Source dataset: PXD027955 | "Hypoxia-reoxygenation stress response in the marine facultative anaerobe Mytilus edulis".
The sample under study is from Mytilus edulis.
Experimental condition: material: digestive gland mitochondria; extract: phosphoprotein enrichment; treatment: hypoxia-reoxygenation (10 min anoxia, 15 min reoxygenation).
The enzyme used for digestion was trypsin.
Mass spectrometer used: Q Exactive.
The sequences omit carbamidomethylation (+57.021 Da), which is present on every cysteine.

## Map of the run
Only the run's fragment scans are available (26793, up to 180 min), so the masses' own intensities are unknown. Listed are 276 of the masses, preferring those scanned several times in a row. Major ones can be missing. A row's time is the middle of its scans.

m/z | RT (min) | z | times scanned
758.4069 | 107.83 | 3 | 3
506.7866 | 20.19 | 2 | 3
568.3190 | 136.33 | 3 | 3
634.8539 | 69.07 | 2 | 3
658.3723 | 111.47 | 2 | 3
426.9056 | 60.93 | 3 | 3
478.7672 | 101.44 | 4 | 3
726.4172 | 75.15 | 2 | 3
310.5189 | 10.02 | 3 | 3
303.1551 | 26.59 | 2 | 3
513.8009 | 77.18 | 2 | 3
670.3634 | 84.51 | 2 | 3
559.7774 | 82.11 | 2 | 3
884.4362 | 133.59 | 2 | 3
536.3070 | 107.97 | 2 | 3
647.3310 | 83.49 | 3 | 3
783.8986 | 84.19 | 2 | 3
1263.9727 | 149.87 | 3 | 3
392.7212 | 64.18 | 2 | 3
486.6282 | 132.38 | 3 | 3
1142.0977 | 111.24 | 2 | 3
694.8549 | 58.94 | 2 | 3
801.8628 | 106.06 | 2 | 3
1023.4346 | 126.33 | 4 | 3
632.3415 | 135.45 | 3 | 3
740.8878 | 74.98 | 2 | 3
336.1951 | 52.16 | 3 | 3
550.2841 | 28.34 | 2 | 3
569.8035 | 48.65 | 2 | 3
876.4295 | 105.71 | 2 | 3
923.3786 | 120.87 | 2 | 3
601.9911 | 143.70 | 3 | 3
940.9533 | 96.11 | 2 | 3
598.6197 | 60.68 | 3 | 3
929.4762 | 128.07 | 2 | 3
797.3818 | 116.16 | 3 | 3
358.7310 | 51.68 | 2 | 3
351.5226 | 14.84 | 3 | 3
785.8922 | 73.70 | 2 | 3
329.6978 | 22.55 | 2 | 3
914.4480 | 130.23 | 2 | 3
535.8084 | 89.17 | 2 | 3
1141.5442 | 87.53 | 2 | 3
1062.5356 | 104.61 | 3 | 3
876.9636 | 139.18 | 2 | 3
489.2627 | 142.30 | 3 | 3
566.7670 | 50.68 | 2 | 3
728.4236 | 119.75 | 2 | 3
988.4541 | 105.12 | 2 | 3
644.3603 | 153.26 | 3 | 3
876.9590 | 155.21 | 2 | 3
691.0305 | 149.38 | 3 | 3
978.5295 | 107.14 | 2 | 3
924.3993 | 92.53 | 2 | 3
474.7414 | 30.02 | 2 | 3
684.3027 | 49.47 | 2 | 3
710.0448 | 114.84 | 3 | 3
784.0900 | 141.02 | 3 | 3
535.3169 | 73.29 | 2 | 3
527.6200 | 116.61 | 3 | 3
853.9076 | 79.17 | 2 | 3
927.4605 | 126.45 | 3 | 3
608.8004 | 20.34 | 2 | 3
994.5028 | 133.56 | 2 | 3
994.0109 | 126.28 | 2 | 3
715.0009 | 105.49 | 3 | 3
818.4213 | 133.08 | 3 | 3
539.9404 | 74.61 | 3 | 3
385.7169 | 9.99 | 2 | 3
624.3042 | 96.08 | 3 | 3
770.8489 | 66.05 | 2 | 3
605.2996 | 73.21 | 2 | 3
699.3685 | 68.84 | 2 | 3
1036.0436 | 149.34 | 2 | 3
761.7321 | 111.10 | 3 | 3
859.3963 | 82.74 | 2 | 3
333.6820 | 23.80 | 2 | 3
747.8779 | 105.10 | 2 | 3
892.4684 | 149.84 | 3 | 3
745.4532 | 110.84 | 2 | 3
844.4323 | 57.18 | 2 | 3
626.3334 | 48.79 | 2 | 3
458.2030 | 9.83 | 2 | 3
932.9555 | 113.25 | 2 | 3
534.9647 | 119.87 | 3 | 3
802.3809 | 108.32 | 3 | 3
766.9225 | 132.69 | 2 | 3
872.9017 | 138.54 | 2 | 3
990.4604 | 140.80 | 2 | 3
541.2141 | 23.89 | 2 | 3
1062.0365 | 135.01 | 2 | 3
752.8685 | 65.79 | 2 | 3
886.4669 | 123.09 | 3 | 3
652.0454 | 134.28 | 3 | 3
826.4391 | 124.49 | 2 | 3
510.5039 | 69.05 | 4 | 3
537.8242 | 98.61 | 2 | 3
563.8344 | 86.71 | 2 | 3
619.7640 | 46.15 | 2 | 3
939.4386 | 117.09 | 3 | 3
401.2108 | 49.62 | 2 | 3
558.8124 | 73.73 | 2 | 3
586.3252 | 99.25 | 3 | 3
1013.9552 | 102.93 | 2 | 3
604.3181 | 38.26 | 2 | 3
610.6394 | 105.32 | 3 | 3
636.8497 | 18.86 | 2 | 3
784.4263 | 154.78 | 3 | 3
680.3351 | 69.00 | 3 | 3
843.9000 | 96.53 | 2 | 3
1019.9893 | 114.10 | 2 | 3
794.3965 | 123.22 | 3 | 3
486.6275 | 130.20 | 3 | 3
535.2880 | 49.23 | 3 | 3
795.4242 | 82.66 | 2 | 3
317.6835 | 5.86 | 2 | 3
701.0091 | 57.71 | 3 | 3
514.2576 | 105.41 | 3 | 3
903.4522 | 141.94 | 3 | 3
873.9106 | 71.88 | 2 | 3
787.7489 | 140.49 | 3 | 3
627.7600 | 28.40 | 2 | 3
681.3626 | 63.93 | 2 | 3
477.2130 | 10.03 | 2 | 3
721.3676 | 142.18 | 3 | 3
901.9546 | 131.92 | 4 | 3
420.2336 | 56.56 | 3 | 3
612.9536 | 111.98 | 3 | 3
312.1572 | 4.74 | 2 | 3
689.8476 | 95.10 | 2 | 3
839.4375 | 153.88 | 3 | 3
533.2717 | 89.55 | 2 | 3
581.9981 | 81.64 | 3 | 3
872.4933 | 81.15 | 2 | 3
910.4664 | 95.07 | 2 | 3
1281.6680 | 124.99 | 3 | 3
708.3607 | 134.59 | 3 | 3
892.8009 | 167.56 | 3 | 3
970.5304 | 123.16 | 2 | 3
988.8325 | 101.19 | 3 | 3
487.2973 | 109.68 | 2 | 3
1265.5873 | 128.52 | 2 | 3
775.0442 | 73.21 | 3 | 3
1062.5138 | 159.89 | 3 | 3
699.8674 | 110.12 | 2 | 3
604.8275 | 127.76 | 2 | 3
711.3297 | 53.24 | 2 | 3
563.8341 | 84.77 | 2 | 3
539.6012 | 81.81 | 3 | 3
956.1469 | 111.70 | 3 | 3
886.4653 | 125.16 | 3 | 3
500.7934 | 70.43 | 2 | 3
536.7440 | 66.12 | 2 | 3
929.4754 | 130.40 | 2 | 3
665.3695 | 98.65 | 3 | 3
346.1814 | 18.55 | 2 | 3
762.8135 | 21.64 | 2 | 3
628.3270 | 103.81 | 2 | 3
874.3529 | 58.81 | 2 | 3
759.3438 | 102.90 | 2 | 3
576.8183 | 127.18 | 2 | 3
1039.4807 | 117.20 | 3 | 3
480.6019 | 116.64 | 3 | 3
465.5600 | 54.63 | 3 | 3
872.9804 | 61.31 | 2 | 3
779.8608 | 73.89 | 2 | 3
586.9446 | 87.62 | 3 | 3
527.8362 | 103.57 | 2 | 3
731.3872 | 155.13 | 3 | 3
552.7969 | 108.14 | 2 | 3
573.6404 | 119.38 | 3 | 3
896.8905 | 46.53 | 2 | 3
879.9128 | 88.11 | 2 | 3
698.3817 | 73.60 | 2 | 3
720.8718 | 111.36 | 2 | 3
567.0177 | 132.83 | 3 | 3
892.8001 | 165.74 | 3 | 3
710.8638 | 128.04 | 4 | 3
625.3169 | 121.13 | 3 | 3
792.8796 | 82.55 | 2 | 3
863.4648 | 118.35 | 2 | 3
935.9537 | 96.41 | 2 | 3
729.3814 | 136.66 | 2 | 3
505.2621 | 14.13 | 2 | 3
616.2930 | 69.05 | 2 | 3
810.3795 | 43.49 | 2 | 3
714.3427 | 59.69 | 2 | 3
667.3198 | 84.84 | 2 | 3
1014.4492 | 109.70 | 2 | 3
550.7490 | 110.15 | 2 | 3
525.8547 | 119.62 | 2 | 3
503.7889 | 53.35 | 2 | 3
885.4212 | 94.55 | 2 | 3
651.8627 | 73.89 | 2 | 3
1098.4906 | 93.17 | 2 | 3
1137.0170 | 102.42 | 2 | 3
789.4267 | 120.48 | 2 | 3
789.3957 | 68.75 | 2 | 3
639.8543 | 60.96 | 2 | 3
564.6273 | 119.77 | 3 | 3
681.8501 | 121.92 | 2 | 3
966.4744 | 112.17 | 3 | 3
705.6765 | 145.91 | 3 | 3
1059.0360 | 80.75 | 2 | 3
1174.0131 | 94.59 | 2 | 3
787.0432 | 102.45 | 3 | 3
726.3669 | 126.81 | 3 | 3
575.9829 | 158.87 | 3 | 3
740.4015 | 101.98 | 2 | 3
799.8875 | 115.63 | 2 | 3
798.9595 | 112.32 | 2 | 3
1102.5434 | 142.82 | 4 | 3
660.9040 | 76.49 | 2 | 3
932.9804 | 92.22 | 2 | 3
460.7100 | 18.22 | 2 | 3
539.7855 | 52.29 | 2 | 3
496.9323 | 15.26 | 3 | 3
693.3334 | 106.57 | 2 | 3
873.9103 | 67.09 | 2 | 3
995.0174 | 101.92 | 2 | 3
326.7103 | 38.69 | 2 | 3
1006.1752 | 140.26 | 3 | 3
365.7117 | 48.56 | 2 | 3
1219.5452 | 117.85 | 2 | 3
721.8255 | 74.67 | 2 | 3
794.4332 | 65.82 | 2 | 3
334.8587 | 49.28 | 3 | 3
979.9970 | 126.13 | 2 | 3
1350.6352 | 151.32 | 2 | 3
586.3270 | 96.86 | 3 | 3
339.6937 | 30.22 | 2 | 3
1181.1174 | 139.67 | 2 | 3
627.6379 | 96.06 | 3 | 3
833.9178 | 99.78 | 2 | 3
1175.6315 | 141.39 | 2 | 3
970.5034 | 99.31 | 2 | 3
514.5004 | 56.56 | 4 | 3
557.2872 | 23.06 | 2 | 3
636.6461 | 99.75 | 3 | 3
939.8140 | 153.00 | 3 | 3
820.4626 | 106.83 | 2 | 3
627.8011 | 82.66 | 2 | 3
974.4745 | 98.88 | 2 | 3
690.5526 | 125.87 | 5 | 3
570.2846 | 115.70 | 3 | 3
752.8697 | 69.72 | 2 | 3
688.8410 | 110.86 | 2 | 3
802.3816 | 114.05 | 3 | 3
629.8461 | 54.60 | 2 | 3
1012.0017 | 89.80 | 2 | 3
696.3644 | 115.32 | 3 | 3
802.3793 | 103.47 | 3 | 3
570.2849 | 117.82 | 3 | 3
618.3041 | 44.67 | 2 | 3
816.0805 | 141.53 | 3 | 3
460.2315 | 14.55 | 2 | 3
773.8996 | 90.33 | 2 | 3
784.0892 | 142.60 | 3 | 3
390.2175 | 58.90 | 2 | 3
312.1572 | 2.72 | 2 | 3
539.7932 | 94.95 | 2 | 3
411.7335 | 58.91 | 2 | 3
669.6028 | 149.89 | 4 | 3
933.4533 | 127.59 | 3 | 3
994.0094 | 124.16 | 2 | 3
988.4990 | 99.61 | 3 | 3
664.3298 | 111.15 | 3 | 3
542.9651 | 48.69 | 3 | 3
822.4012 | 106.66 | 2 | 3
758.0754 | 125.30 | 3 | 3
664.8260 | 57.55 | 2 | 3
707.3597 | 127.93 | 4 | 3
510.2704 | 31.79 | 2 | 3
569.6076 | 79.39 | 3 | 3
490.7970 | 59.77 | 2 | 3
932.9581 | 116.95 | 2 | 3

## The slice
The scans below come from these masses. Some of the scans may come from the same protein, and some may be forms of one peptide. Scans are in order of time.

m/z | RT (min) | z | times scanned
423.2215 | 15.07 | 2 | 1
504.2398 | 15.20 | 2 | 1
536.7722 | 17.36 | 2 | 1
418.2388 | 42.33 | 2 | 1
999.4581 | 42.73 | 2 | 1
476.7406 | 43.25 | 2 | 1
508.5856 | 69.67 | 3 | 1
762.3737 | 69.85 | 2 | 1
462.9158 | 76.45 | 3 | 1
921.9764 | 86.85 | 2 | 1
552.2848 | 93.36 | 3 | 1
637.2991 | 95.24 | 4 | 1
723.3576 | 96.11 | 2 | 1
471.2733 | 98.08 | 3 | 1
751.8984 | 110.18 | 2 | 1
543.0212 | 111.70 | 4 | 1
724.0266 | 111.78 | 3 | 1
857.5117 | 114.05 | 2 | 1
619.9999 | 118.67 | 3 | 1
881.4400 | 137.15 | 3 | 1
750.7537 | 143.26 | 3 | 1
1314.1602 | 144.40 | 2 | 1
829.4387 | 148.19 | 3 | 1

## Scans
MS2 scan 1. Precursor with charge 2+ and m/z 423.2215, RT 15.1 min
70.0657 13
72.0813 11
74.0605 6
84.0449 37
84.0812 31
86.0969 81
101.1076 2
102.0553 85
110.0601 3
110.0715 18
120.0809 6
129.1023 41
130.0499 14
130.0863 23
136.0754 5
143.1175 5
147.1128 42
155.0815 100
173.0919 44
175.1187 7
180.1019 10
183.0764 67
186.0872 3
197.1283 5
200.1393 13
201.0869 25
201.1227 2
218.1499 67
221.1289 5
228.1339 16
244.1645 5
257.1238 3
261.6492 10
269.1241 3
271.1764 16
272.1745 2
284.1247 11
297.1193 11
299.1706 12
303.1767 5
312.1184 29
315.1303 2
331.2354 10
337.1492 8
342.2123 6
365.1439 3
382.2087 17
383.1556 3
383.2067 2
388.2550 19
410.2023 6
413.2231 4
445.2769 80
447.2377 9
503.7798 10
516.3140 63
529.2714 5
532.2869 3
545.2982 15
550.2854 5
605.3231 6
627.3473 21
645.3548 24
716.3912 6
Fragment ions: 147.11: y1 +K; 218.15: y2 +A; 331.24: y3 +I; 388.26: y4 +G; 445.28: y5 +G; 516.31: y6 +A; 645.35: y7 +E; 716.39: y8 +A; 201.09: b2 +EA; 129.10: y1-H2O; 130.09: y1-NH3; 200.14: y2-H2O; 201.12: y2-NH3; 627.35: y7-H2O; 183.08: b2-H2O; 312.12: b3-H2O; 383.16: b4-H2O; 102.06: a1; 173.09: a2; 186.09: internal AGG; 228.13: internal GGI; 299.17: internal AGGI; 315.13: internal EAGG; 84.04: Imm-E-H2O; 84.08: Imm-K-NH3; 86.10: Imm-L/I; 101.11: Imm-K
Best candidate: EAEAGGIAK [0.99]
From: E6.4.1.4B (MEDL_6467, A0A8S3QBH6)

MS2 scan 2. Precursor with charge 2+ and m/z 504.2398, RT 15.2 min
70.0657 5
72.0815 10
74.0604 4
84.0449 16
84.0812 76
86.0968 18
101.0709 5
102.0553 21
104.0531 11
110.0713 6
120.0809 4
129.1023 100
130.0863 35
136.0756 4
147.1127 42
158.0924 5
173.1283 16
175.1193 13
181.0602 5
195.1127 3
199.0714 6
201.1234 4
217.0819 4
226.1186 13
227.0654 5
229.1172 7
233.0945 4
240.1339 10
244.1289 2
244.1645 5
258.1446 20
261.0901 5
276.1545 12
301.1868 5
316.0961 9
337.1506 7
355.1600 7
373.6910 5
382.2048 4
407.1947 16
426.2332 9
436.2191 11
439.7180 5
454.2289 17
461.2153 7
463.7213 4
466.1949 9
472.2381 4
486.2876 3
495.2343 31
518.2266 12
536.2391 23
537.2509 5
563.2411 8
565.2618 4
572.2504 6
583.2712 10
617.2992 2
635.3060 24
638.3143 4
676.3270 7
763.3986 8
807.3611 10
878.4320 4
Fragment ions: 147.11: y1 +K; 276.15: y2 +E; 407.19: y3 +M; 536.24: y4 +E; 635.31: y5 +V; 763.40: y6 +K; 382.20: y6++; 878.43: y7 +D; 439.72: y7++; 472.24: b4; 129.10: y1-H2O; 130.09: y1-NH3; 258.14: y2-H2O; 518.23: y4-H2O; 617.30: y5-H2O; 373.69: y6-NH3++; 227.07: b2-H2O; 355.16: b3-H2O; 454.23: b4-H2O; 583.27: b5-H2O; 102.06: a1; 217.08: a2; 495.23: p-H2O++; 201.12: internal VE-CO; 229.12: internal VE; 233.09: internal EM-CO; 244.13: internal DK; 261.09: internal EM; 72.08: Imm-V; 84.04: Imm-E-H2O; 84.08: Imm-K-NH3; 104.05: Imm-M
Best candidate: EDKVEMEK [0.99]
From: E2.7.3.3 (MEDL_52161, A0A8S3U7C5)

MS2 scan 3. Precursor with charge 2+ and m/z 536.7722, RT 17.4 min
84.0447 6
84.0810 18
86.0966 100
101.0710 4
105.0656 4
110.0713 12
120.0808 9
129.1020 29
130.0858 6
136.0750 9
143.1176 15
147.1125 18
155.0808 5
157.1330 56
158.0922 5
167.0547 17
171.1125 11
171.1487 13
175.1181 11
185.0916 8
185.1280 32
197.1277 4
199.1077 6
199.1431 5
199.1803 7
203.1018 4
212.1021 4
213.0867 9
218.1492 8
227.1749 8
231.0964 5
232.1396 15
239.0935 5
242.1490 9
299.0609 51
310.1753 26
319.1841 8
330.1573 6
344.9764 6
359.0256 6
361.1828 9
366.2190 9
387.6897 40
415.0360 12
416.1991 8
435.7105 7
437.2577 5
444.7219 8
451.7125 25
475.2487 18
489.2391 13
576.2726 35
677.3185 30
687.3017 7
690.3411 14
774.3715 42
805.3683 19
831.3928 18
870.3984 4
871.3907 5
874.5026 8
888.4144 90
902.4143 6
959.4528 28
Fragment ions: 175.12: y1 +R; 232.14: y2 +G; 361.18: y3 +E; 489.24: y4 +Q; 576.27: y5 +S; 677.32: y6 +T; 774.37: y7 +P; 387.69: y7++; 831.39: y8 +G; 416.20: y8++; 888.41: y9 +G; 959.45: y10 +A; 185.13: b2 +LA; 242.15: b3 +G; 158.09: y1-NH3; 330.16: y6-H2O++; 870.40: y9-H2O; 871.39: y9-NH3; 157.13: a2; 155.08: internal GP; 171.11: internal PT-CO; 199.11: internal PT; 212.10: internal GGP; 84.04: Imm-E-H2O; 86.10: Imm-L/I; 101.07: Imm-Q
Best candidate: LAGGPTSQEGR [0.99]
From: Soluble scavenger receptor cysteine-rich domain-containing protein SSC5D,Neurotrypsin (MEDL_49988, A0A8S3TVN9)

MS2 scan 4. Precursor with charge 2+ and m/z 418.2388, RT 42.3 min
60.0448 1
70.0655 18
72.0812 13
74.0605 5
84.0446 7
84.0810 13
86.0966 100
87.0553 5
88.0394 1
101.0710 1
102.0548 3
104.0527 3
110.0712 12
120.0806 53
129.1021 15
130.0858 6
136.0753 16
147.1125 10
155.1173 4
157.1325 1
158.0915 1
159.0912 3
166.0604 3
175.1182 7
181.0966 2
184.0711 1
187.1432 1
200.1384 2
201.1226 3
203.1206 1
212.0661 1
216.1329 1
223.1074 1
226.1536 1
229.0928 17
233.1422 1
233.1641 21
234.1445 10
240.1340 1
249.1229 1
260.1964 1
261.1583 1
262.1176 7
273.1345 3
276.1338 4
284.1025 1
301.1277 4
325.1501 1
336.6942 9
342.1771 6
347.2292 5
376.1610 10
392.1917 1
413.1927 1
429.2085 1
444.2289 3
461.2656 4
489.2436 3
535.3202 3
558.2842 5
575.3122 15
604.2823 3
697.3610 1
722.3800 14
Fragment ions: 147.11: y1 +K; 234.14: y2 +S; 347.23: y3 +I; 461.27: y4 +N; 575.31: y5 +N; 722.38: y6 +F; 261.16: b2 +LF; 489.24: b4 +NN; 129.10: y1-H2O; 130.09: y1-NH3; 216.13: y2-H2O; 558.28: y5-NH3; 233.16: a2; 201.12: internal IS; 229.09: internal NN; 262.12: internal FN; 342.18: internal NNI; 376.16: internal FNN; 429.21: internal NNIS; 60.04: Imm-S; 84.08: Imm-K-NH3; 86.10: Imm-L/I; 87.06: Imm-N; 120.08: Imm-F
Best candidate: LFNNISK [0.90]; alternatively FLNNLSK [0.05]
Different peptides fit this precursor.
From: non-specific serine/threonine protein kinase (MEDL_32151, A0A8S3SA43)

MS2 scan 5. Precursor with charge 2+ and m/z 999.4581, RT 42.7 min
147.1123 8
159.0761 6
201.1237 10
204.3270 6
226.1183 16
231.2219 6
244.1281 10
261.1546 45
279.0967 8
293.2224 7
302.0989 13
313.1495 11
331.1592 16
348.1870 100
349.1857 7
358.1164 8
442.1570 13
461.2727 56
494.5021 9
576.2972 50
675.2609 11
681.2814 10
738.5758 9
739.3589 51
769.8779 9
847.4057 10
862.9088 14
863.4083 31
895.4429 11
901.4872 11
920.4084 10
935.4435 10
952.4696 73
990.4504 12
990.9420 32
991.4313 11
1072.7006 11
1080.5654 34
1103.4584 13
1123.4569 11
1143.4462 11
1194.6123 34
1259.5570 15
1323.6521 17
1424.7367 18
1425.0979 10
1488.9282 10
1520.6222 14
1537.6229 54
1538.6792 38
Fragment ions: 147.11: y1 +K; 261.15: y2 +N; 348.19: y3 +S; 461.27: y4 +I; 576.30: y5 +D; 739.36: y6 +Y; 895.44: y8 +GV; 952.47: y9 +G; 1080.57: y10 +K; 1194.61: y11 +N; 1323.65: y12 +E; 769.88: y14++ +NT; 862.91: y16++ +GE; 920.41: y17++ +D; 159.08: b2 +GT; 675.26: b7; 1103.46: b11; 1259.56: b13 +GV; 1537.62: b15 +YD; 244.13: y2-NH3; 331.16: y3-NH3; 935.44: y9-NH3; 442.16: b5-H2O; 1143.45: b12-NH3; 1520.62: b15-NH3; 990.45: p-H2O++; 990.94: p-NH3++; 201.12: internal IS; 279.10: internal YD; 302.10: internal DGE
Best candidate: GTDGENTENKGGVYDISNK [0.99]
From: E2.7.3.3 (MEDL_52161, A0A8S3U7C5)

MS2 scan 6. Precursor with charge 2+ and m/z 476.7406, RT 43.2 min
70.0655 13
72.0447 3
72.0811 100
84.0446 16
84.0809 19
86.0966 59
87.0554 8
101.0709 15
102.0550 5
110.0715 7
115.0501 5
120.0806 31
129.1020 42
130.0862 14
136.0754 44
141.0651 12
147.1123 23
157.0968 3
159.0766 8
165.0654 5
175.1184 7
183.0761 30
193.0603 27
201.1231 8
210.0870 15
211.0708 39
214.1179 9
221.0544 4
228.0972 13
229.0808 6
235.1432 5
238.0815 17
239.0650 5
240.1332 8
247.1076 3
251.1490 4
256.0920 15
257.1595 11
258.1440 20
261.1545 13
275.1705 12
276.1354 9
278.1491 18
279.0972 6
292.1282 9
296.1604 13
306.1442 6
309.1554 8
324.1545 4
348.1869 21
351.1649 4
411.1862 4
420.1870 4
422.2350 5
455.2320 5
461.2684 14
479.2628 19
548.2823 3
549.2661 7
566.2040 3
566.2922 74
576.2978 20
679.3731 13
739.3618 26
Compared with scan 5, this peptide measures about 1045.43 Da lighter. Shared peaks include that scan's y1, y2, y3, y4, y5 and y6. Shifted by that mass: scan 5's b13 to 214.12 (b3 here).
Fragment ions: 147.11: y1 +K; 261.15: y2 +N; 348.19: y3 +S; 461.27: y4 +I; 576.30: y5 +D; 739.36: y6 +Y; 115.05: b2 +GG; 214.12: b3 +V; 129.10: y1-H2O; 130.09: y1-NH3; 87.06: a2; 72.08: Imm-V; 84.08: Imm-K-NH3; 86.10: Imm-L/I; 136.08: Imm-Y
Best candidate: GGVYDISNK [0.99]
From: E2.7.3.3 (MEDL_52161, A0A8S3U7C5)

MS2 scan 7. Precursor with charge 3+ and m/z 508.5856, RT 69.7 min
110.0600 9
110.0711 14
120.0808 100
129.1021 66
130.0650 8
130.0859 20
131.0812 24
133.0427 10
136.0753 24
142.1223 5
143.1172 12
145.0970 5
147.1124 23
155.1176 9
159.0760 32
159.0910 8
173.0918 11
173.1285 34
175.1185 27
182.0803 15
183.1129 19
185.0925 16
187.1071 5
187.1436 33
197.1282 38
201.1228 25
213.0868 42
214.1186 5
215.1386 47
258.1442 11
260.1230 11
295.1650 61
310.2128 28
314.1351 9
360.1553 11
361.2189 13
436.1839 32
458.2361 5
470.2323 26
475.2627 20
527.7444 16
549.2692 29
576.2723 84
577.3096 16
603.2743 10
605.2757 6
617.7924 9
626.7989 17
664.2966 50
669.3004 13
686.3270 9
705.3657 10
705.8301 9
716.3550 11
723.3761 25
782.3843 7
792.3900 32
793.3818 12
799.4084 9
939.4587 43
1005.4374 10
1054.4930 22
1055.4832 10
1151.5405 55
Fragment ions: 147.11: y1 +K; 436.18: y3 +CE; 549.27: y4 +I; 664.30: y5 +D; 792.39: y6 +K; 939.46: y7 +F; 470.23: y7++; 1054.49: y8 +D; 527.74: y8++; 1151.54: y9 +P; 576.27: y9++; 626.80: y10++ +T; 705.83: y12++ +SA; 201.12: b2 +LS; 129.10: y1-H2O; 130.09: y1-NH3; 258.14: y2-H2O; 617.79: y10-H2O++; 183.11: b2-H2O; 173.13: a2; 131.08: internal SA-CO; 145.10: internal AT-CO; 159.08: internal SA; 173.09: internal AT; 185.09: internal PD-CO; 213.09: internal PD; 260.12: internal SAT; 314.14: internal TPD; 360.16: internal PDF; 603.27: internal PDFKD; 716.36: internal PDFKDI; 120.08: Imm-F; 133.04: Imm-C(cam)
Best candidate: LSATPDFKDICEK [0.99]
From: E2.7.3.3 (MEDL_52161, A0A8S3U7C5)

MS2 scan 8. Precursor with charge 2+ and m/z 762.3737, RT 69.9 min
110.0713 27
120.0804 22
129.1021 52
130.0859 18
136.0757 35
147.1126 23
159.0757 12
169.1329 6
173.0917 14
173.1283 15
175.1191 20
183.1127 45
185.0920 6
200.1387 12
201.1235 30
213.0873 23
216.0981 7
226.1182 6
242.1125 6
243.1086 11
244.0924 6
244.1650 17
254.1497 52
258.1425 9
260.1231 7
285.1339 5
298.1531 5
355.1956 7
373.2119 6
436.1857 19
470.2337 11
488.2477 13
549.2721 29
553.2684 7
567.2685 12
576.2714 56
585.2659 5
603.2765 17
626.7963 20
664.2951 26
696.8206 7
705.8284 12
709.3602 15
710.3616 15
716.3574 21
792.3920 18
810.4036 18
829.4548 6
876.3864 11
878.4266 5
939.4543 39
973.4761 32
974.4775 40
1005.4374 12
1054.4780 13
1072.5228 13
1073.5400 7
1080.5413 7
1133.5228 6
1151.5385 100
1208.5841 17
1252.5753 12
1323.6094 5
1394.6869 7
The same neutral mass as scan 7, in a different charge state and at about the same time. Shared peaks include that scan's y6, y7, y7++, y8, y9, y9++, y10++ and y12++.
Fragment ions: 147.11: y1 +K; 436.19: y3 +CE; 549.27: y4 +I; 664.30: y5 +D; 792.39: y6 +K; 939.45: y7 +F; 470.23: y7++; 1054.48: y8 +D; 1151.54: y9 +P; 576.27: y9++; 1252.58: y10 +T; 626.80: y10++; 1323.61: y11 +A; 705.83: y12++ +S; 201.12: b2 +LS; 373.21: b4 +AT; 488.25: b9++; 129.10: y1-H2O; 130.09: y1-NH3; 258.14: y2-H2O; 1133.52: y9-H2O; 696.82: y12-H2O++; 183.11: b2-H2O; 254.15: b3-H2O; 355.20: b4-H2O; 567.27: b6-H2O; 173.13: a2; 244.17: a3; 159.08: internal SA; 173.09: internal AT; 185.09: internal PD-CO; 213.09: internal PD; 242.11: internal SAT-H2O; 260.12: internal SAT; 603.28: internal PDFKD; 716.36: internal PDFKDI; 120.08: Imm-F
Best candidate: LSATPDFKDICEK [0.99]
From: E2.7.3.3 (MEDL_52161, A0A8S3U7C5)

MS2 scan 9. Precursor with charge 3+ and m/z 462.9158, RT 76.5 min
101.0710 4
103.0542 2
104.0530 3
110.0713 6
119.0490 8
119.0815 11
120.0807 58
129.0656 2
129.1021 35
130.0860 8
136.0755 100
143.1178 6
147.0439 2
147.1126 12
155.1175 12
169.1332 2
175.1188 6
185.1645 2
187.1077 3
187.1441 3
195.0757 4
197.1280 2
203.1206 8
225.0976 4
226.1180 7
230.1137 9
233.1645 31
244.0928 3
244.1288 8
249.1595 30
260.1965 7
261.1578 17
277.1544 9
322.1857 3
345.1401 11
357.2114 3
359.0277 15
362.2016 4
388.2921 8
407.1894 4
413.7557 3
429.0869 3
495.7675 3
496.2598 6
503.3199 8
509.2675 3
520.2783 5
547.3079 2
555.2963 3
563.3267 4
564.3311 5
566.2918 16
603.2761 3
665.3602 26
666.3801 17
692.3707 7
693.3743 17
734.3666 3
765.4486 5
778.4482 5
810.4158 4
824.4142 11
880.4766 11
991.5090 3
Fragment ions: 147.11: y1 +K; 260.20: y2 +L; 388.29: y3 +K; 503.32: y4 +D; 666.38: y5 +Y; 765.45: y6 +V; 880.48: y7 +D; 555.30: y9++ +TQ; 277.15: b2 +YL; 129.10: y1-H2O; 130.09: y1-NH3; 991.51: y8-NH3; 495.77: y8-H2O++; 496.26: y8-NH3++; 603.28: b5-H2O; 249.16: a2; 345.14: internal TQD; 357.21: internal DKL; 407.19: internal YDK; 520.28: internal YDKL; 101.07: Imm-Q; 136.08: Imm-Y
Best candidate: YLTQDVYDKLK with an M+1 precursor [0.99]
From: E2.7.3.3 (MEDL_52161, A0A8S3U7C5)

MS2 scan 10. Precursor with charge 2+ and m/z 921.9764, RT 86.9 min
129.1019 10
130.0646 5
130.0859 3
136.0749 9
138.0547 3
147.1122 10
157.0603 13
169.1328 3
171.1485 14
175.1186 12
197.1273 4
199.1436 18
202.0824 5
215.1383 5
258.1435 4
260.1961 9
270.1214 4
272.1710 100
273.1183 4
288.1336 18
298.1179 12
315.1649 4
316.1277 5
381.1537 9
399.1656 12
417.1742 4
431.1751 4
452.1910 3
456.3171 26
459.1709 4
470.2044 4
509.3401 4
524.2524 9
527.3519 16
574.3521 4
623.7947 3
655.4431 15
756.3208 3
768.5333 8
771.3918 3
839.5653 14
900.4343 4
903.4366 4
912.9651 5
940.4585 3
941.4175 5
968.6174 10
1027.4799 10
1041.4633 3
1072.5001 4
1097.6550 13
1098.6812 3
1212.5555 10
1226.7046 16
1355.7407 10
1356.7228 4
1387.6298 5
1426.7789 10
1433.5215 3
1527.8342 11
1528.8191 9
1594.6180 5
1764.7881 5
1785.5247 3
Fragment ions: 147.11: y1 +K; 260.20: y2 +I; 456.32: y4 +PV; 527.35: y5 +A; 655.44: y6 +K; 768.53: y7 +L; 839.57: y8 +A; 968.62: y9 +E; 1097.66: y10 +E; 1226.70: y11 +E; 1355.74: y12 +E; 1426.78: y13 +A; 1527.83: y14 +T; 316.13: b2 +EW; 417.17: b3 +T; 1387.63: b12; 129.10: y1-H2O; 130.09: y1-NH3; 298.12: b2-H2O; 399.17: b3-H2O; 470.20: b4-H2O; 288.13: a2; 912.97: p-H2O++; 169.13: internal PV-CO; 197.13: internal PV; 431.18: internal TAEE; 459.17: internal AEEE
Best candidate: EWTAEEEEALKAPVIK [0.99]
From: E6.4.1.4B (MEDL_6467, A0A8S3QBH6)

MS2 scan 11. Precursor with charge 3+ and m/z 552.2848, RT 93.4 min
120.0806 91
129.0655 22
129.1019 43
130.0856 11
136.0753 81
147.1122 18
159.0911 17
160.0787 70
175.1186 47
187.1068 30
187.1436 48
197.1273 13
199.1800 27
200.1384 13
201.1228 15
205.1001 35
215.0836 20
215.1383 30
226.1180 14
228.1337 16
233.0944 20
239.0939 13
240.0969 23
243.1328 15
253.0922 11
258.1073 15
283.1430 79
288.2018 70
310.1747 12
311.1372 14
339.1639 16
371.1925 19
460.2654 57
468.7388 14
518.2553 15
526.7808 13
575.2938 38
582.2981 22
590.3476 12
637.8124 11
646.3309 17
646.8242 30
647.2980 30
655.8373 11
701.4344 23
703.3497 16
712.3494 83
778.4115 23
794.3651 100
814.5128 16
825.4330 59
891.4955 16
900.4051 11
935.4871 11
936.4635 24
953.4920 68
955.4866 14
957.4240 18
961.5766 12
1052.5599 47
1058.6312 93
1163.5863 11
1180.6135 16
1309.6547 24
Fragment ions: 175.12: y1 +R; 460.27: y3 +WV; 575.29: y4 +D; 712.35: y5 +H; 825.43: y6 +L; 953.49: y7 +Q; 1052.56: y8 +V; 526.78: y8++; 1180.61: y9 +Q; 1309.65: y10 +E; 233.09: b2 +MT; 935.49: y7-H2O; 936.46: y7-NH3; 468.74: y7-NH3++; 1163.59: y9-NH3; 582.30: y9-NH3++; 646.33: y10-H2O++; 646.82: y10-NH3++; 215.08: b2-H2O; 205.10: a2; 371.19: internal IEQ; 159.09: Imm-W
Best candidate: MTIEQVQLHDWVR [0.99]
From: non-specific serine/threonine protein kinase (MEDL_32151, A0A8S3SA43)

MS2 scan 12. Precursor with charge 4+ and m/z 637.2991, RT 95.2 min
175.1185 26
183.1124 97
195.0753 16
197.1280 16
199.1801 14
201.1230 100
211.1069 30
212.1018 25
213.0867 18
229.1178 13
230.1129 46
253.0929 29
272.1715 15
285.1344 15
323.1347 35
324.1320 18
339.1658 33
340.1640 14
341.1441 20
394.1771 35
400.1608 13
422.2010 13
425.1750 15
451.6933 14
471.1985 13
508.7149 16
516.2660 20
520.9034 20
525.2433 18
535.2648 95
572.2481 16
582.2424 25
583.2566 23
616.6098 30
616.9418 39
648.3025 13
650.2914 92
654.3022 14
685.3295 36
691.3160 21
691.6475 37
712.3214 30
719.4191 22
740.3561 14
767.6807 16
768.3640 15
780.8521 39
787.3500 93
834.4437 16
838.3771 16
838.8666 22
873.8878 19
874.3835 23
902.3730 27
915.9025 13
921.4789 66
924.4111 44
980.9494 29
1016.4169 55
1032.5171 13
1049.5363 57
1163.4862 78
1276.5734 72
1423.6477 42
Fragment ions: 175.12: y1 +R; 535.26: y4 +SCL; 650.29: y5 +D; 787.35: y6 +H; 394.18: y6++; 902.37: y7 +D; 451.69: y7++; 1016.42: y8 +N; 508.71: y8++; 1163.49: y9 +F; 582.24: y9++; 1276.57: y10 +L; 1423.65: y11 +F; 712.32: y11++; 780.85: y12++ +H; 520.90: y12+++; 838.38: y13++ +D; 873.89: y14++ +A; 924.41: y15++ +T; 616.61: y15+++; 980.95: y16++ +L; 654.30: y16+++; 229.12: b2 +EV; 915.90: y15-NH3++; 211.11: b2-H2O; 339.17: b3-H2O; 201.12: a2; 212.10: internal QT-H2O; 230.11: internal QT; 253.09: internal DH; 285.13: internal HF; 324.13: internal ADH; 400.16: internal DHF; 425.18: internal TADH; 471.20: internal ADHF; 616.94: y15+++ isotope; 874.38: y14++ isotope
Best candidate: EVQTQLTADHFLFNDHDSCLR [0.99]
From: E2.7.3.3 (MEDL_52161, A0A8S3U7C5)

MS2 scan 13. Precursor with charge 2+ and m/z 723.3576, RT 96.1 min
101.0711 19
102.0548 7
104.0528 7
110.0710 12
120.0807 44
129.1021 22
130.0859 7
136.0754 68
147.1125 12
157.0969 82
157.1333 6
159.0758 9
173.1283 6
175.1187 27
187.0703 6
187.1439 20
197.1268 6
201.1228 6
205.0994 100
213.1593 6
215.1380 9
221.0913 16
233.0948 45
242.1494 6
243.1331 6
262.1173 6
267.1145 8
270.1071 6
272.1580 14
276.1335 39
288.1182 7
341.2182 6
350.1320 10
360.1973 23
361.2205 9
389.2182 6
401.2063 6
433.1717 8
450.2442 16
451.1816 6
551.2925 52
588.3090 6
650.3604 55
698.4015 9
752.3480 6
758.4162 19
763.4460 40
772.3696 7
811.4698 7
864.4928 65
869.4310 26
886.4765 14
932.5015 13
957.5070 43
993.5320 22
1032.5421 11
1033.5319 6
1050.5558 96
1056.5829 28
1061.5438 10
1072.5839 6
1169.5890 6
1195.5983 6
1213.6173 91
Fragment ions: 175.12: y1 +R; 450.24: y4 +GFA; 551.29: y5 +T; 650.36: y6 +V; 763.45: y7 +L; 864.49: y8 +T; 993.53: y9 +E; 1050.56: y10 +G; 1213.62: y11 +Y; 233.09: b2 +TM; 1032.54: y10-H2O; 1033.53: y10-NH3; 1195.60: y11-H2O; 205.10: a2; 159.08: internal TG; 173.13: internal VT-CO; 187.07: internal GE; 187.14: internal TL-CO; 197.13: internal TL-H2O; 201.12: internal VT; 213.16: internal LV; 215.14: internal TL; 221.09: internal YG; 270.11: internal GET-H2O; 276.13: internal GFA; 288.12: internal GET; 350.13: internal YGE; 451.18: internal YGET; 102.05: Imm-E; 104.05: Imm-M; 120.08: Imm-F; 136.08: Imm-Y
Best candidate: TMYGETLVTGFAR [0.99]
From: E6.4.1.4B (MEDL_6467, A0A8S3QBH6)

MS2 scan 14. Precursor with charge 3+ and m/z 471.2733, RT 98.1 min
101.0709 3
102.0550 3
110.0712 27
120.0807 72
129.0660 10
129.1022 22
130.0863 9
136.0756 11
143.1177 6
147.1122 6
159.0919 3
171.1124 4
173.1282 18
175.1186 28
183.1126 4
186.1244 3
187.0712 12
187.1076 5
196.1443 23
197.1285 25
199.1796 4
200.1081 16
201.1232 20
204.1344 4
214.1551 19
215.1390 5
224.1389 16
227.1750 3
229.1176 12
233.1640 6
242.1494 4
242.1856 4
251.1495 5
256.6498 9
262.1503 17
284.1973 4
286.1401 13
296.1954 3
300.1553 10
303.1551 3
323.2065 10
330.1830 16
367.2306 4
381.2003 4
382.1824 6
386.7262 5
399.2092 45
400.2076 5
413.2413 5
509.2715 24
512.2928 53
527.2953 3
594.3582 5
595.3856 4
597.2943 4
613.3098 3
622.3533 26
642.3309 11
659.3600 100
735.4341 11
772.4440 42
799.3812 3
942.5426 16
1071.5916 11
Fragment ions: 175.12: y1 +R; 262.15: y2 +S; 399.21: y3 +H; 200.11: y3++; 512.29: y4 +L; 256.65: y4++; 659.36: y5 +F; 330.18: y5++; 772.44: y6 +I; 386.73: y6++; 942.54: y8 +GL; 1071.59: y9 +E; 242.15: b2 +QL; 381.20: y3-H2O; 382.18: y3-NH3; 642.33: y5-NH3; 527.30: y9-H2O++; 224.14: b2-H2O; 323.21: b3-H2O; 509.27: b5-H2O; 622.35: b6-H2O; 735.43: b7-H2O; 101.07: a1; 214.16: a2; 143.12: internal GL-CO; 171.11: internal GL; 187.07: internal EG; 199.18: internal LI-CO; 201.12: internal VE-CO; 227.18: internal LI; 229.12: internal VE; 251.15: internal LH; 284.20: internal GLI; 286.14: internal VEG; 300.16: internal EGL; 413.24: internal EGLI; 102.06: Imm-E; 110.07: Imm-H; 120.08: Imm-F
Best candidate: QLVEGLIFLHSR [0.99]
From: non-specific serine/threonine protein kinase (MEDL_32151, A0A8S3SA43)

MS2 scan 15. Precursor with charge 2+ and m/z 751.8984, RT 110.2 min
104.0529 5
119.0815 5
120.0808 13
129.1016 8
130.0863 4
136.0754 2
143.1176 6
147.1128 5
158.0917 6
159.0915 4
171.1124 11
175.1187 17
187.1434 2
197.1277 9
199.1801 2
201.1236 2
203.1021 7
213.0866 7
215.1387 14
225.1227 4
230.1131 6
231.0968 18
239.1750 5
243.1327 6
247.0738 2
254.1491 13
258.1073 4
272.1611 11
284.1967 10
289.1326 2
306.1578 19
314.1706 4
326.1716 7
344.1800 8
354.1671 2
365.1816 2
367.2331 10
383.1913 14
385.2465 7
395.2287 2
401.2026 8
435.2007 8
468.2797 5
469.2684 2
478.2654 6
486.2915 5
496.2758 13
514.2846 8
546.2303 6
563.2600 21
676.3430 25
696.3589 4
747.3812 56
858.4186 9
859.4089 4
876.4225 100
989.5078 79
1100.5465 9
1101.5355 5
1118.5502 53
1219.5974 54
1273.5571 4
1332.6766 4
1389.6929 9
Fragment ions: 175.12: y1 +R; 306.16: y2 +M; 435.20: y3 +E; 563.26: y4 +Q; 676.34: y5 +I; 747.38: y6 +A; 876.42: y7 +E; 989.51: y8 +I; 1118.55: y9 +E; 1219.60: y10 +T; 1332.68: y11 +L; 1389.69: y12 +G; 171.11: b2 +LG; 284.20: b3 +L; 385.25: b4 +T; 514.28: b5 +E; 158.09: y1-NH3; 289.13: y2-NH3; 546.23: y4-NH3; 858.42: y7-H2O; 1100.55: y9-H2O; 367.23: b4-H2O; 496.28: b5-H2O; 143.12: a2; 486.29: a5; 187.14: internal LT-CO; 197.13: internal LT-H2O; 203.10: internal TE-CO; 213.09: internal TE-H2O; 215.14: internal LT; 225.12: internal EI-H2O; 230.11: internal QE-CO; 231.10: internal TE; 243.13: internal EI; 254.15: internal GLT-H2O; 258.11: internal QE; 272.16: internal GLT; 314.17: internal IEA; 326.17: internal LTE-H2O; 344.18: internal LTE; 401.20: internal GLTE; 104.05: Imm-M
Best candidate: LGLTEIEAIQEMR [0.99]
From: E2.7.3.3 (MEDL_52161, A0A8S3U7C5)

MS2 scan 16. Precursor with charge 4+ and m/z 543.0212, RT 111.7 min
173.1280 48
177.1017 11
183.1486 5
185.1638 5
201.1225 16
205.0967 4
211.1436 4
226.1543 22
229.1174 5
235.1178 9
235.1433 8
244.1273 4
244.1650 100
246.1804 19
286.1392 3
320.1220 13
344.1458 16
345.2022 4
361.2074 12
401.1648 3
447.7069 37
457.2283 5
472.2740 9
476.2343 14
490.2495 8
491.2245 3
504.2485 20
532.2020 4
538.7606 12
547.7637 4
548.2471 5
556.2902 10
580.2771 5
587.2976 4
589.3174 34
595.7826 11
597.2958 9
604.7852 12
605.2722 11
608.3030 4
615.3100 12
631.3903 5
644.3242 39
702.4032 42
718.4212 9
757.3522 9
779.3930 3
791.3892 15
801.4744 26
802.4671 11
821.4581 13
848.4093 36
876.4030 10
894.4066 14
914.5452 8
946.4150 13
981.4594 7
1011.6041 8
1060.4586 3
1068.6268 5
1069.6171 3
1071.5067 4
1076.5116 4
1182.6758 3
Fragment ions: 244.17: y2 +PK; 472.27: y4 +LD; 587.30: y5 +D; 644.32: y6 +G; 791.39: y7 +F; 848.41: y8 +G; 235.12: b2 +HP; 894.41: b8; 447.71: b8++; 504.25: b9++ +L; 547.76: b10++ +S; 604.79: b11++ +N; 226.15: y2-H2O; 345.20: b3-H2O; 876.40: b8-H2O; 1076.51: b10-H2O; 595.78: b11-H2O++; 538.76: p-NH3++++; 177.10: internal FG-CO; 205.10: internal FG; 229.12: internal DL; 286.14: internal GDL; 320.12: internal DFG; 344.15: internal DLD; 401.16: internal GDLD; 532.20: internal PDFGD
Best candidate: HPKPDFGDLSNLGFGDLDPK [0.99]
From: E2.7.3.3 (MEDL_52161, A0A8S3U7C5)
Probably co-isolated: TVSGVNGPLVILDDVK/3 at m/z 542.64, with 201.12: b2; 246.18: y2; 361.21: y3; 476.23: y4; 589.32: y5; 615.31: b7; 702.40: y6; 914.55: y8; 1011.60: y9; 1068.63: y10

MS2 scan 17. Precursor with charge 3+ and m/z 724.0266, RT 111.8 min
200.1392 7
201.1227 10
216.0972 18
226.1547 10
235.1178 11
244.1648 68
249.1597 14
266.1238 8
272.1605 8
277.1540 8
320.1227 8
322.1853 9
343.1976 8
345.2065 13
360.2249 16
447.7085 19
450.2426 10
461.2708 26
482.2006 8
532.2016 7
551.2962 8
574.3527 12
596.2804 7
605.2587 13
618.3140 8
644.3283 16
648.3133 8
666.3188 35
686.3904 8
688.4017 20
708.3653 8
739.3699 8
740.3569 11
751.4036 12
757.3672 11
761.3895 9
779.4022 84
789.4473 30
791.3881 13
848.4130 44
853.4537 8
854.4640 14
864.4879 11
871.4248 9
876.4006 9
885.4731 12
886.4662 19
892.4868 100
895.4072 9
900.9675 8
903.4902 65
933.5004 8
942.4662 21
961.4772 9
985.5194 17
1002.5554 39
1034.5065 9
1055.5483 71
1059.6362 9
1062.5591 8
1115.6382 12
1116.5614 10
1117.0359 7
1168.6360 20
Fragment ions: 244.16: y2 +PK; 644.33: y6; 791.39: y7 +F; 848.41: y8 +G; 235.12: b2 +HP; 447.71: b8++; 226.15: y2-H2O; 895.41: y17-NH3++; 345.21: b3-H2O; 876.40: b8-H2O; 596.28: b11-NH3++
Best candidate: HPKPDFGDLSNLGFGDLDPK with an M+1 precursor [0.90]
From: E2.7.3.3 (MEDL_52161, A0A8S3U7C5)

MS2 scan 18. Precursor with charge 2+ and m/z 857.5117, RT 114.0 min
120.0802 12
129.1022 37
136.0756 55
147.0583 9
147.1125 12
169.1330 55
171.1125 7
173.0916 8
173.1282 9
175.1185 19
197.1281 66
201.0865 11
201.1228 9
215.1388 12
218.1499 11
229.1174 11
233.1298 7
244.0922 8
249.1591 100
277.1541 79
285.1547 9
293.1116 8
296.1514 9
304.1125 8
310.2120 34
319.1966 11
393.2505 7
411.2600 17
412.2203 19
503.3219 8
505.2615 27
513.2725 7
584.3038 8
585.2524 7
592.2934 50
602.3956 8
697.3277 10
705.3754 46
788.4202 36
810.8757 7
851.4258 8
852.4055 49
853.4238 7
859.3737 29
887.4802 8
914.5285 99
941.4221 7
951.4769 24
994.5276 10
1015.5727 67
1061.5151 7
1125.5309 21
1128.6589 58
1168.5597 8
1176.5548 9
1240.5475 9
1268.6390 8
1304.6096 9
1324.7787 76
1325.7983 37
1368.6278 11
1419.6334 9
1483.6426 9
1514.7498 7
Fragment ions: 147.11: y1 +K; 218.15: y2 +A; 503.32: y5 +TAI; 914.53: y9; 1015.57: y10 +T; 1128.66: y11 +L; 1324.78: y13 +PV; 277.15: b2 +YI; 129.10: y1-H2O; 201.12: y2-NH3; 249.16: a2; 310.21: internal IPV; 411.26: internal PVLT; 412.22: internal PTNV; 584.30: internal PTNVTA; 136.08: Imm-Y
Best candidate: YIIPVLTPTNVTAIAK [0.99]
From: NBAS (MEDL_14139, A0A8S3QUA8)

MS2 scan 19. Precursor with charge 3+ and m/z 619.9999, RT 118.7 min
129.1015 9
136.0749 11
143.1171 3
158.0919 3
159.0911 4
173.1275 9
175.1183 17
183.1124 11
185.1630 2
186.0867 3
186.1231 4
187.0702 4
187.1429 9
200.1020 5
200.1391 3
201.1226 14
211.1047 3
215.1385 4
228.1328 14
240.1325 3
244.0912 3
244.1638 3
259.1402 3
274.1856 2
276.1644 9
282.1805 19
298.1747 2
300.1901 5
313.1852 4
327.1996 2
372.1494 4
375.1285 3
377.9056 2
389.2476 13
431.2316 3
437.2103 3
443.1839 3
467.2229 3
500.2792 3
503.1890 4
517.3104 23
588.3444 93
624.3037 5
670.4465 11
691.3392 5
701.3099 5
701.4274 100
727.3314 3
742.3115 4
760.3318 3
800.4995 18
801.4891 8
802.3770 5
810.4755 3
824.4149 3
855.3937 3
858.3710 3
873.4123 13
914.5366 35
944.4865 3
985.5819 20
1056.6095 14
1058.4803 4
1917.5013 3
Fragment ions: 175.12: y1 +R; 276.16: y2 +T; 389.25: y3 +I; 517.31: y4 +Q; 588.34: y5 +A; 701.43: y6 +L; 800.50: y7 +V; 914.54: y8 +N; 985.58: y9 +A; 1056.61: y10 +A; 201.12: b2 +IS; 300.19: b3 +V; 431.23: b4 +M; 802.38: b8; 873.41: b9 +A; 1058.48: b11 +AN; 158.09: y1-NH3; 259.14: y2-NH3; 186.12: y3-H2O++; 500.28: y4-NH3; 183.11: b2-H2O; 282.18: b3-H2O; 855.39: b9-H2O; 173.13: a2; 186.09: internal AN; 187.07: internal GE; 187.14: internal IT-CO; 200.10: internal QA; 215.14: internal IT; 244.09: internal GGE; 313.19: internal LAQ; 327.20: internal NVL; 372.15: internal GGEQ
Best candidate: ISVMGGEQAANVLAQITR [0.99]
From: E6.4.1.4B (MEDL_6467, A0A8S3QBH6)

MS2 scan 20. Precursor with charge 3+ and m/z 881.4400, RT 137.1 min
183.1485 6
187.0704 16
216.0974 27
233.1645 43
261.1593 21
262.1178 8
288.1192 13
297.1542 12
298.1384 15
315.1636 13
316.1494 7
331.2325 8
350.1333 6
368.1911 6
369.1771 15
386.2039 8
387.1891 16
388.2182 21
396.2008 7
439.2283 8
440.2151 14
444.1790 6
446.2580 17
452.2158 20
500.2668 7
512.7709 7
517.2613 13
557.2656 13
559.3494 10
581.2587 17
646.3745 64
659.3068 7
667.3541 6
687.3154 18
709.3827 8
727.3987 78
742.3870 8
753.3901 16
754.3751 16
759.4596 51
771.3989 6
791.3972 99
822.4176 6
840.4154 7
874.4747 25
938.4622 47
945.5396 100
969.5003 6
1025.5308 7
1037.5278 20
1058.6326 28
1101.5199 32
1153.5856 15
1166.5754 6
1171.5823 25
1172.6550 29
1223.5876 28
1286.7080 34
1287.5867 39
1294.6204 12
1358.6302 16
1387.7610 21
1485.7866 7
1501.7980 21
Fragment ions: 452.22: y4; 581.26: y5 +E; 791.40: y7 +PL; 396.20: y7++; 938.46: y8 +F; 1101.52: y9 +Y; 1287.59: y11 +GE; 1358.63: y12 +A; 216.10: b2 +QS; 315.16: b3 +V; 386.20: b4 +A; 771.40: b8; 1171.58: b12; 388.22: y4-CH4SO; 517.26: y5-CH4SO; 727.40: y7-CH4SO; 387.19: y7-H2O++; 1037.53: y9-CH4SO; 1166.58: y10-CH4SO; 1223.59: y11-CH4SO; 1294.62: y12-CH4SO; 297.15: b3-H2O; 298.14: b3-NH3; 368.19: b4-H2O; 369.18: b4-NH3; 439.23: b5-H2O; 440.22: b5-NH3; 753.39: b8-H2O; 754.38: b8-NH3; 1025.53: b11-NH3; 1153.59: b12-H2O; 288.12: internal TGE; 350.13: internal GEY
Best candidate: QSVAALNSLTGELAGEYFPLEGM(+15.99)TK [0.99]
From: E2.7.3.3 (MEDL_52161, A0A8S3U7C5)
Probably co-isolated: IFNTNNLWISLDAIK/2 at m/z 881.48, with 261.16: b2; 331.23: y3; 446.26: y4; 646.37: y6; 759.46: y7; 945.54: y8; 1286.71: y11; 1387.76: y12; 1501.80: y13

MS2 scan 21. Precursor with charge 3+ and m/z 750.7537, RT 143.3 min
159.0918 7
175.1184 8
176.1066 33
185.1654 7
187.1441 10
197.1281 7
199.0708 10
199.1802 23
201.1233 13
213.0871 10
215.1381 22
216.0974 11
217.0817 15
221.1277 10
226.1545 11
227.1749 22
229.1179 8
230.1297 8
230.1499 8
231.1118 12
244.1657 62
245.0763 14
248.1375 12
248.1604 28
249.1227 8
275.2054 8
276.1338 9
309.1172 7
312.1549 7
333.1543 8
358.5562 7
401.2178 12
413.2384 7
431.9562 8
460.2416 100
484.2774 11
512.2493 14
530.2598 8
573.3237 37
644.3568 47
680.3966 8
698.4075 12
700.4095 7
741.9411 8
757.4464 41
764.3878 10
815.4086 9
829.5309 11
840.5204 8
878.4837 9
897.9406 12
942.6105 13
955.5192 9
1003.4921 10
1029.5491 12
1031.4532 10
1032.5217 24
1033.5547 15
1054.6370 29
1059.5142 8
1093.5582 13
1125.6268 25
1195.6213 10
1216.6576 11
Fragment ions: 248.16: y2 +TK; 460.24: y4 +PD; 573.32: y5 +L; 644.36: y6 +A; 757.45: y7 +L; 230.15: b2 +TK; 1216.66: b12; 312.15: internal PVD
Best candidate: TKFPVDSSLGLAYLLALPDTK with an M+1 precursor [0.90]
From: NBAS (MEDL_14139, A0A8S3QUA8)

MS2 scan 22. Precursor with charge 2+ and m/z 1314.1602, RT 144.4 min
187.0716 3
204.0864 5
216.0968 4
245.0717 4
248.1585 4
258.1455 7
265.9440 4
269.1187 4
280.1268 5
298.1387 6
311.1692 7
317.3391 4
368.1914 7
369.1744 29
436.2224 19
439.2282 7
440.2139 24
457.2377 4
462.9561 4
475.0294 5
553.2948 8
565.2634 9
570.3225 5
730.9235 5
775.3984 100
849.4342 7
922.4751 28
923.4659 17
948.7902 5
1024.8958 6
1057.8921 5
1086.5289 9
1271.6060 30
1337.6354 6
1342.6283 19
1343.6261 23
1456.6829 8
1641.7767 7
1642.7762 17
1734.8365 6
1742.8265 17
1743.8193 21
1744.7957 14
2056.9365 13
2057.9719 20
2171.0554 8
Fragment ions: 248.16: y2 +TK; 436.22: y4 +GM; 565.26: y5 +E; 775.40: y7 +PL; 922.48: y8 +F; 1342.63: y12; 1641.78: y15 +GEL; 1742.83: y16 +T; 216.10: b2 +QS; 457.24: b5 +VAA; 570.32: b6 +L; 298.14: b3-NH3; 368.19: b4-H2O; 369.17: b4-NH3; 439.23: b5-H2O; 440.21: b5-NH3; 553.29: b6-NH3; 187.07: internal GE; 258.15: internal SVA; 1343.63: y12 isotope; 1642.78: y15 isotope; 1743.82: y16 isotope
Best candidate: QSVAALNSLTGELAGEYFPLEGMTK with an M+1 precursor [0.55]; alternatively QSVAALN(+0.98)SLTGELAGEYFPLEGMTK [0.45]
The 1 Da shift has two readings: isotope or deamidation.
From: E2.7.3.3 (MEDL_52161, A0A8S3U7C5)

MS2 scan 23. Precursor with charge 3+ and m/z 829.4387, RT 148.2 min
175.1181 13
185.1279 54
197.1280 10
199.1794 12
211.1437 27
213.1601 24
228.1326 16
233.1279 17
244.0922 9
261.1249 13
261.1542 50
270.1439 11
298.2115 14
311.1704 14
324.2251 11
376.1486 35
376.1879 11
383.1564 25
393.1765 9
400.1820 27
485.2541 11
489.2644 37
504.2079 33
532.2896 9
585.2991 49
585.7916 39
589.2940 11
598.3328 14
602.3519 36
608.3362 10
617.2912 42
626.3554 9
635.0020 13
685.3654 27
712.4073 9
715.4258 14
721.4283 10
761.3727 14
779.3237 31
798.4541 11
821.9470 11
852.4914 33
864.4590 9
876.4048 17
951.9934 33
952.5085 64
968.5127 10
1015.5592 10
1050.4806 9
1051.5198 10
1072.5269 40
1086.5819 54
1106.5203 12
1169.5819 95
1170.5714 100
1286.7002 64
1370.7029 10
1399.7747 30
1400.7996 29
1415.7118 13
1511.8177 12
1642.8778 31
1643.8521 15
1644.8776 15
Fragment ions: 261.15: y2 +NK; 376.19: y3 +D; 489.26: y4 +L; 602.35: y5 +I; 715.43: y6 +L; 852.49: y7 +H; 1015.56: y8 +Y; 1086.58: y9 +A; 1286.70: y11 +SI; 1399.77: y12 +L; 1642.88: y14 +DQ; 821.95: y14++; 951.99: y16++ +PY; 185.13: b2 +AL; 298.21: b3 +L; 376.15: internal DPY; 400.18: internal LNGD; 504.21: internal PYDQ; 617.29: internal PYDQL
Best candidate: ALLNGDPYDQLSIAYHLILDNK [0.99]
From: non-specific serine/threonine protein kinase (MEDL_55897, A0A8S3UD62)

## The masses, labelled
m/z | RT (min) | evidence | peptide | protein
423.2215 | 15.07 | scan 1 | EAEAGGIAK | E6.4.1.4B (A0A8S3QBH6)
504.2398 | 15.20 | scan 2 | EDKVEMEK | E2.7.3.3 (A0A8S3U7C5)
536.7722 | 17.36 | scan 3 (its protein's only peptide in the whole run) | LAGGPTSQEGR | Soluble scavenger receptor cysteine-rich domain-containing protein SSC5D,Neurotrypsin (A0A8S3TVN9) (rests on one peptide)
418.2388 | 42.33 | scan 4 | LFNNISK | non-specific serine/threonine protein kinase (A0A8S3SA43)
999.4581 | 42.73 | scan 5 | GTDGENTENKGGVYDISNK | E2.7.3.3 (A0A8S3U7C5)
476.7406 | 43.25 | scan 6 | GGVYDISNK | E2.7.3.3 (A0A8S3U7C5)
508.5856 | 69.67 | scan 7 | LSATPDFKDICEK | E2.7.3.3 (A0A8S3U7C5)
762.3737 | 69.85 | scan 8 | LSATPDFKDICEK | E2.7.3.3 (A0A8S3U7C5)
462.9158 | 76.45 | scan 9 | YLTQDVYDKLK with an M+1 precursor | E2.7.3.3 (A0A8S3U7C5)
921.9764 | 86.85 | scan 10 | EWTAEEEEALKAPVIK | E6.4.1.4B (A0A8S3QBH6)
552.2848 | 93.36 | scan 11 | MTIEQVQLHDWVR | non-specific serine/threonine protein kinase (A0A8S3SA43)
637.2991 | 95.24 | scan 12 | EVQTQLTADHFLFNDHDSCLR | E2.7.3.3 (A0A8S3U7C5)
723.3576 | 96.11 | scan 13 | TMYGETLVTGFAR | E6.4.1.4B (A0A8S3QBH6)
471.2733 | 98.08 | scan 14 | QLVEGLIFLHSR | non-specific serine/threonine protein kinase (A0A8S3SA43)
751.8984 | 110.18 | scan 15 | LGLTEIEAIQEMR | E2.7.3.3 (A0A8S3U7C5)
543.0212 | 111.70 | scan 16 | HPKPDFGDLSNLGFGDLDPK | E2.7.3.3 (A0A8S3U7C5)
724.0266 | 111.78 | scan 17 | HPKPDFGDLSNLGFGDLDPK with an M+1 precursor | E2.7.3.3 (A0A8S3U7C5)
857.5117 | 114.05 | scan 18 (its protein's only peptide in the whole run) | YIIPVLTPTNVTAIAK | NBAS (A0A8S3QUA8) (rests on one peptide)
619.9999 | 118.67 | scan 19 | ISVMGGEQAANVLAQITR | E6.4.1.4B (A0A8S3QBH6)
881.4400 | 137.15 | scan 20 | QSVAALNSLTGELAGEYFPLEGM(+15.99)TK | E2.7.3.3 (A0A8S3U7C5)
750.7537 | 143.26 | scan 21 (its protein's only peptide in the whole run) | TKFPVDSSLGLAYLLALPDTK with an M+1 precursor | NBAS (A0A8S3QUA8) (rests on one peptide)
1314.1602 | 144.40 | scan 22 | QSVAALNSLTGELAGEYFPLEGMTK with an M+1 precursor (uncertain) | E2.7.3.3 (A0A8S3U7C5)
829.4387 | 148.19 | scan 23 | ALLNGDPYDQLSIAYHLILDNK | non-specific serine/threonine protein kinase (A0A8S3UD62)

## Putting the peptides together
- Scans 1, 10, 13 and 19: 4 peptides of E6.4.1.4B (MEDL_6467, A0A8S3QBH6). These scans cover residues 57-69, 120-128, 178-195 and 204-219 of its 271 residues.
- Scans 2, 5, 6, 7, 8, 9, 12, 15, 16, 17, 20 and 22: 9 peptides of E2.7.3.3 (MEDL_52161, A0A8S3U7C5). These scans cover residues 23-33, 90-109, 136-189, 283-295, 302-320 and 323-335 of its 352 residues.
- Scans 4, 11 and 14: 3 peptides of non-specific serine/threonine protein kinase (MEDL_32151, A0A8S3SA43). These scans cover residues 175-186, 279-285 and 314-326 of its 416 residues.
- Scans 18 and 21: 2 peptides of NBAS (MEDL_14139, A0A8S3QUA8). These scans cover residues 899-919 and 1174-1189 of its 1238 residues.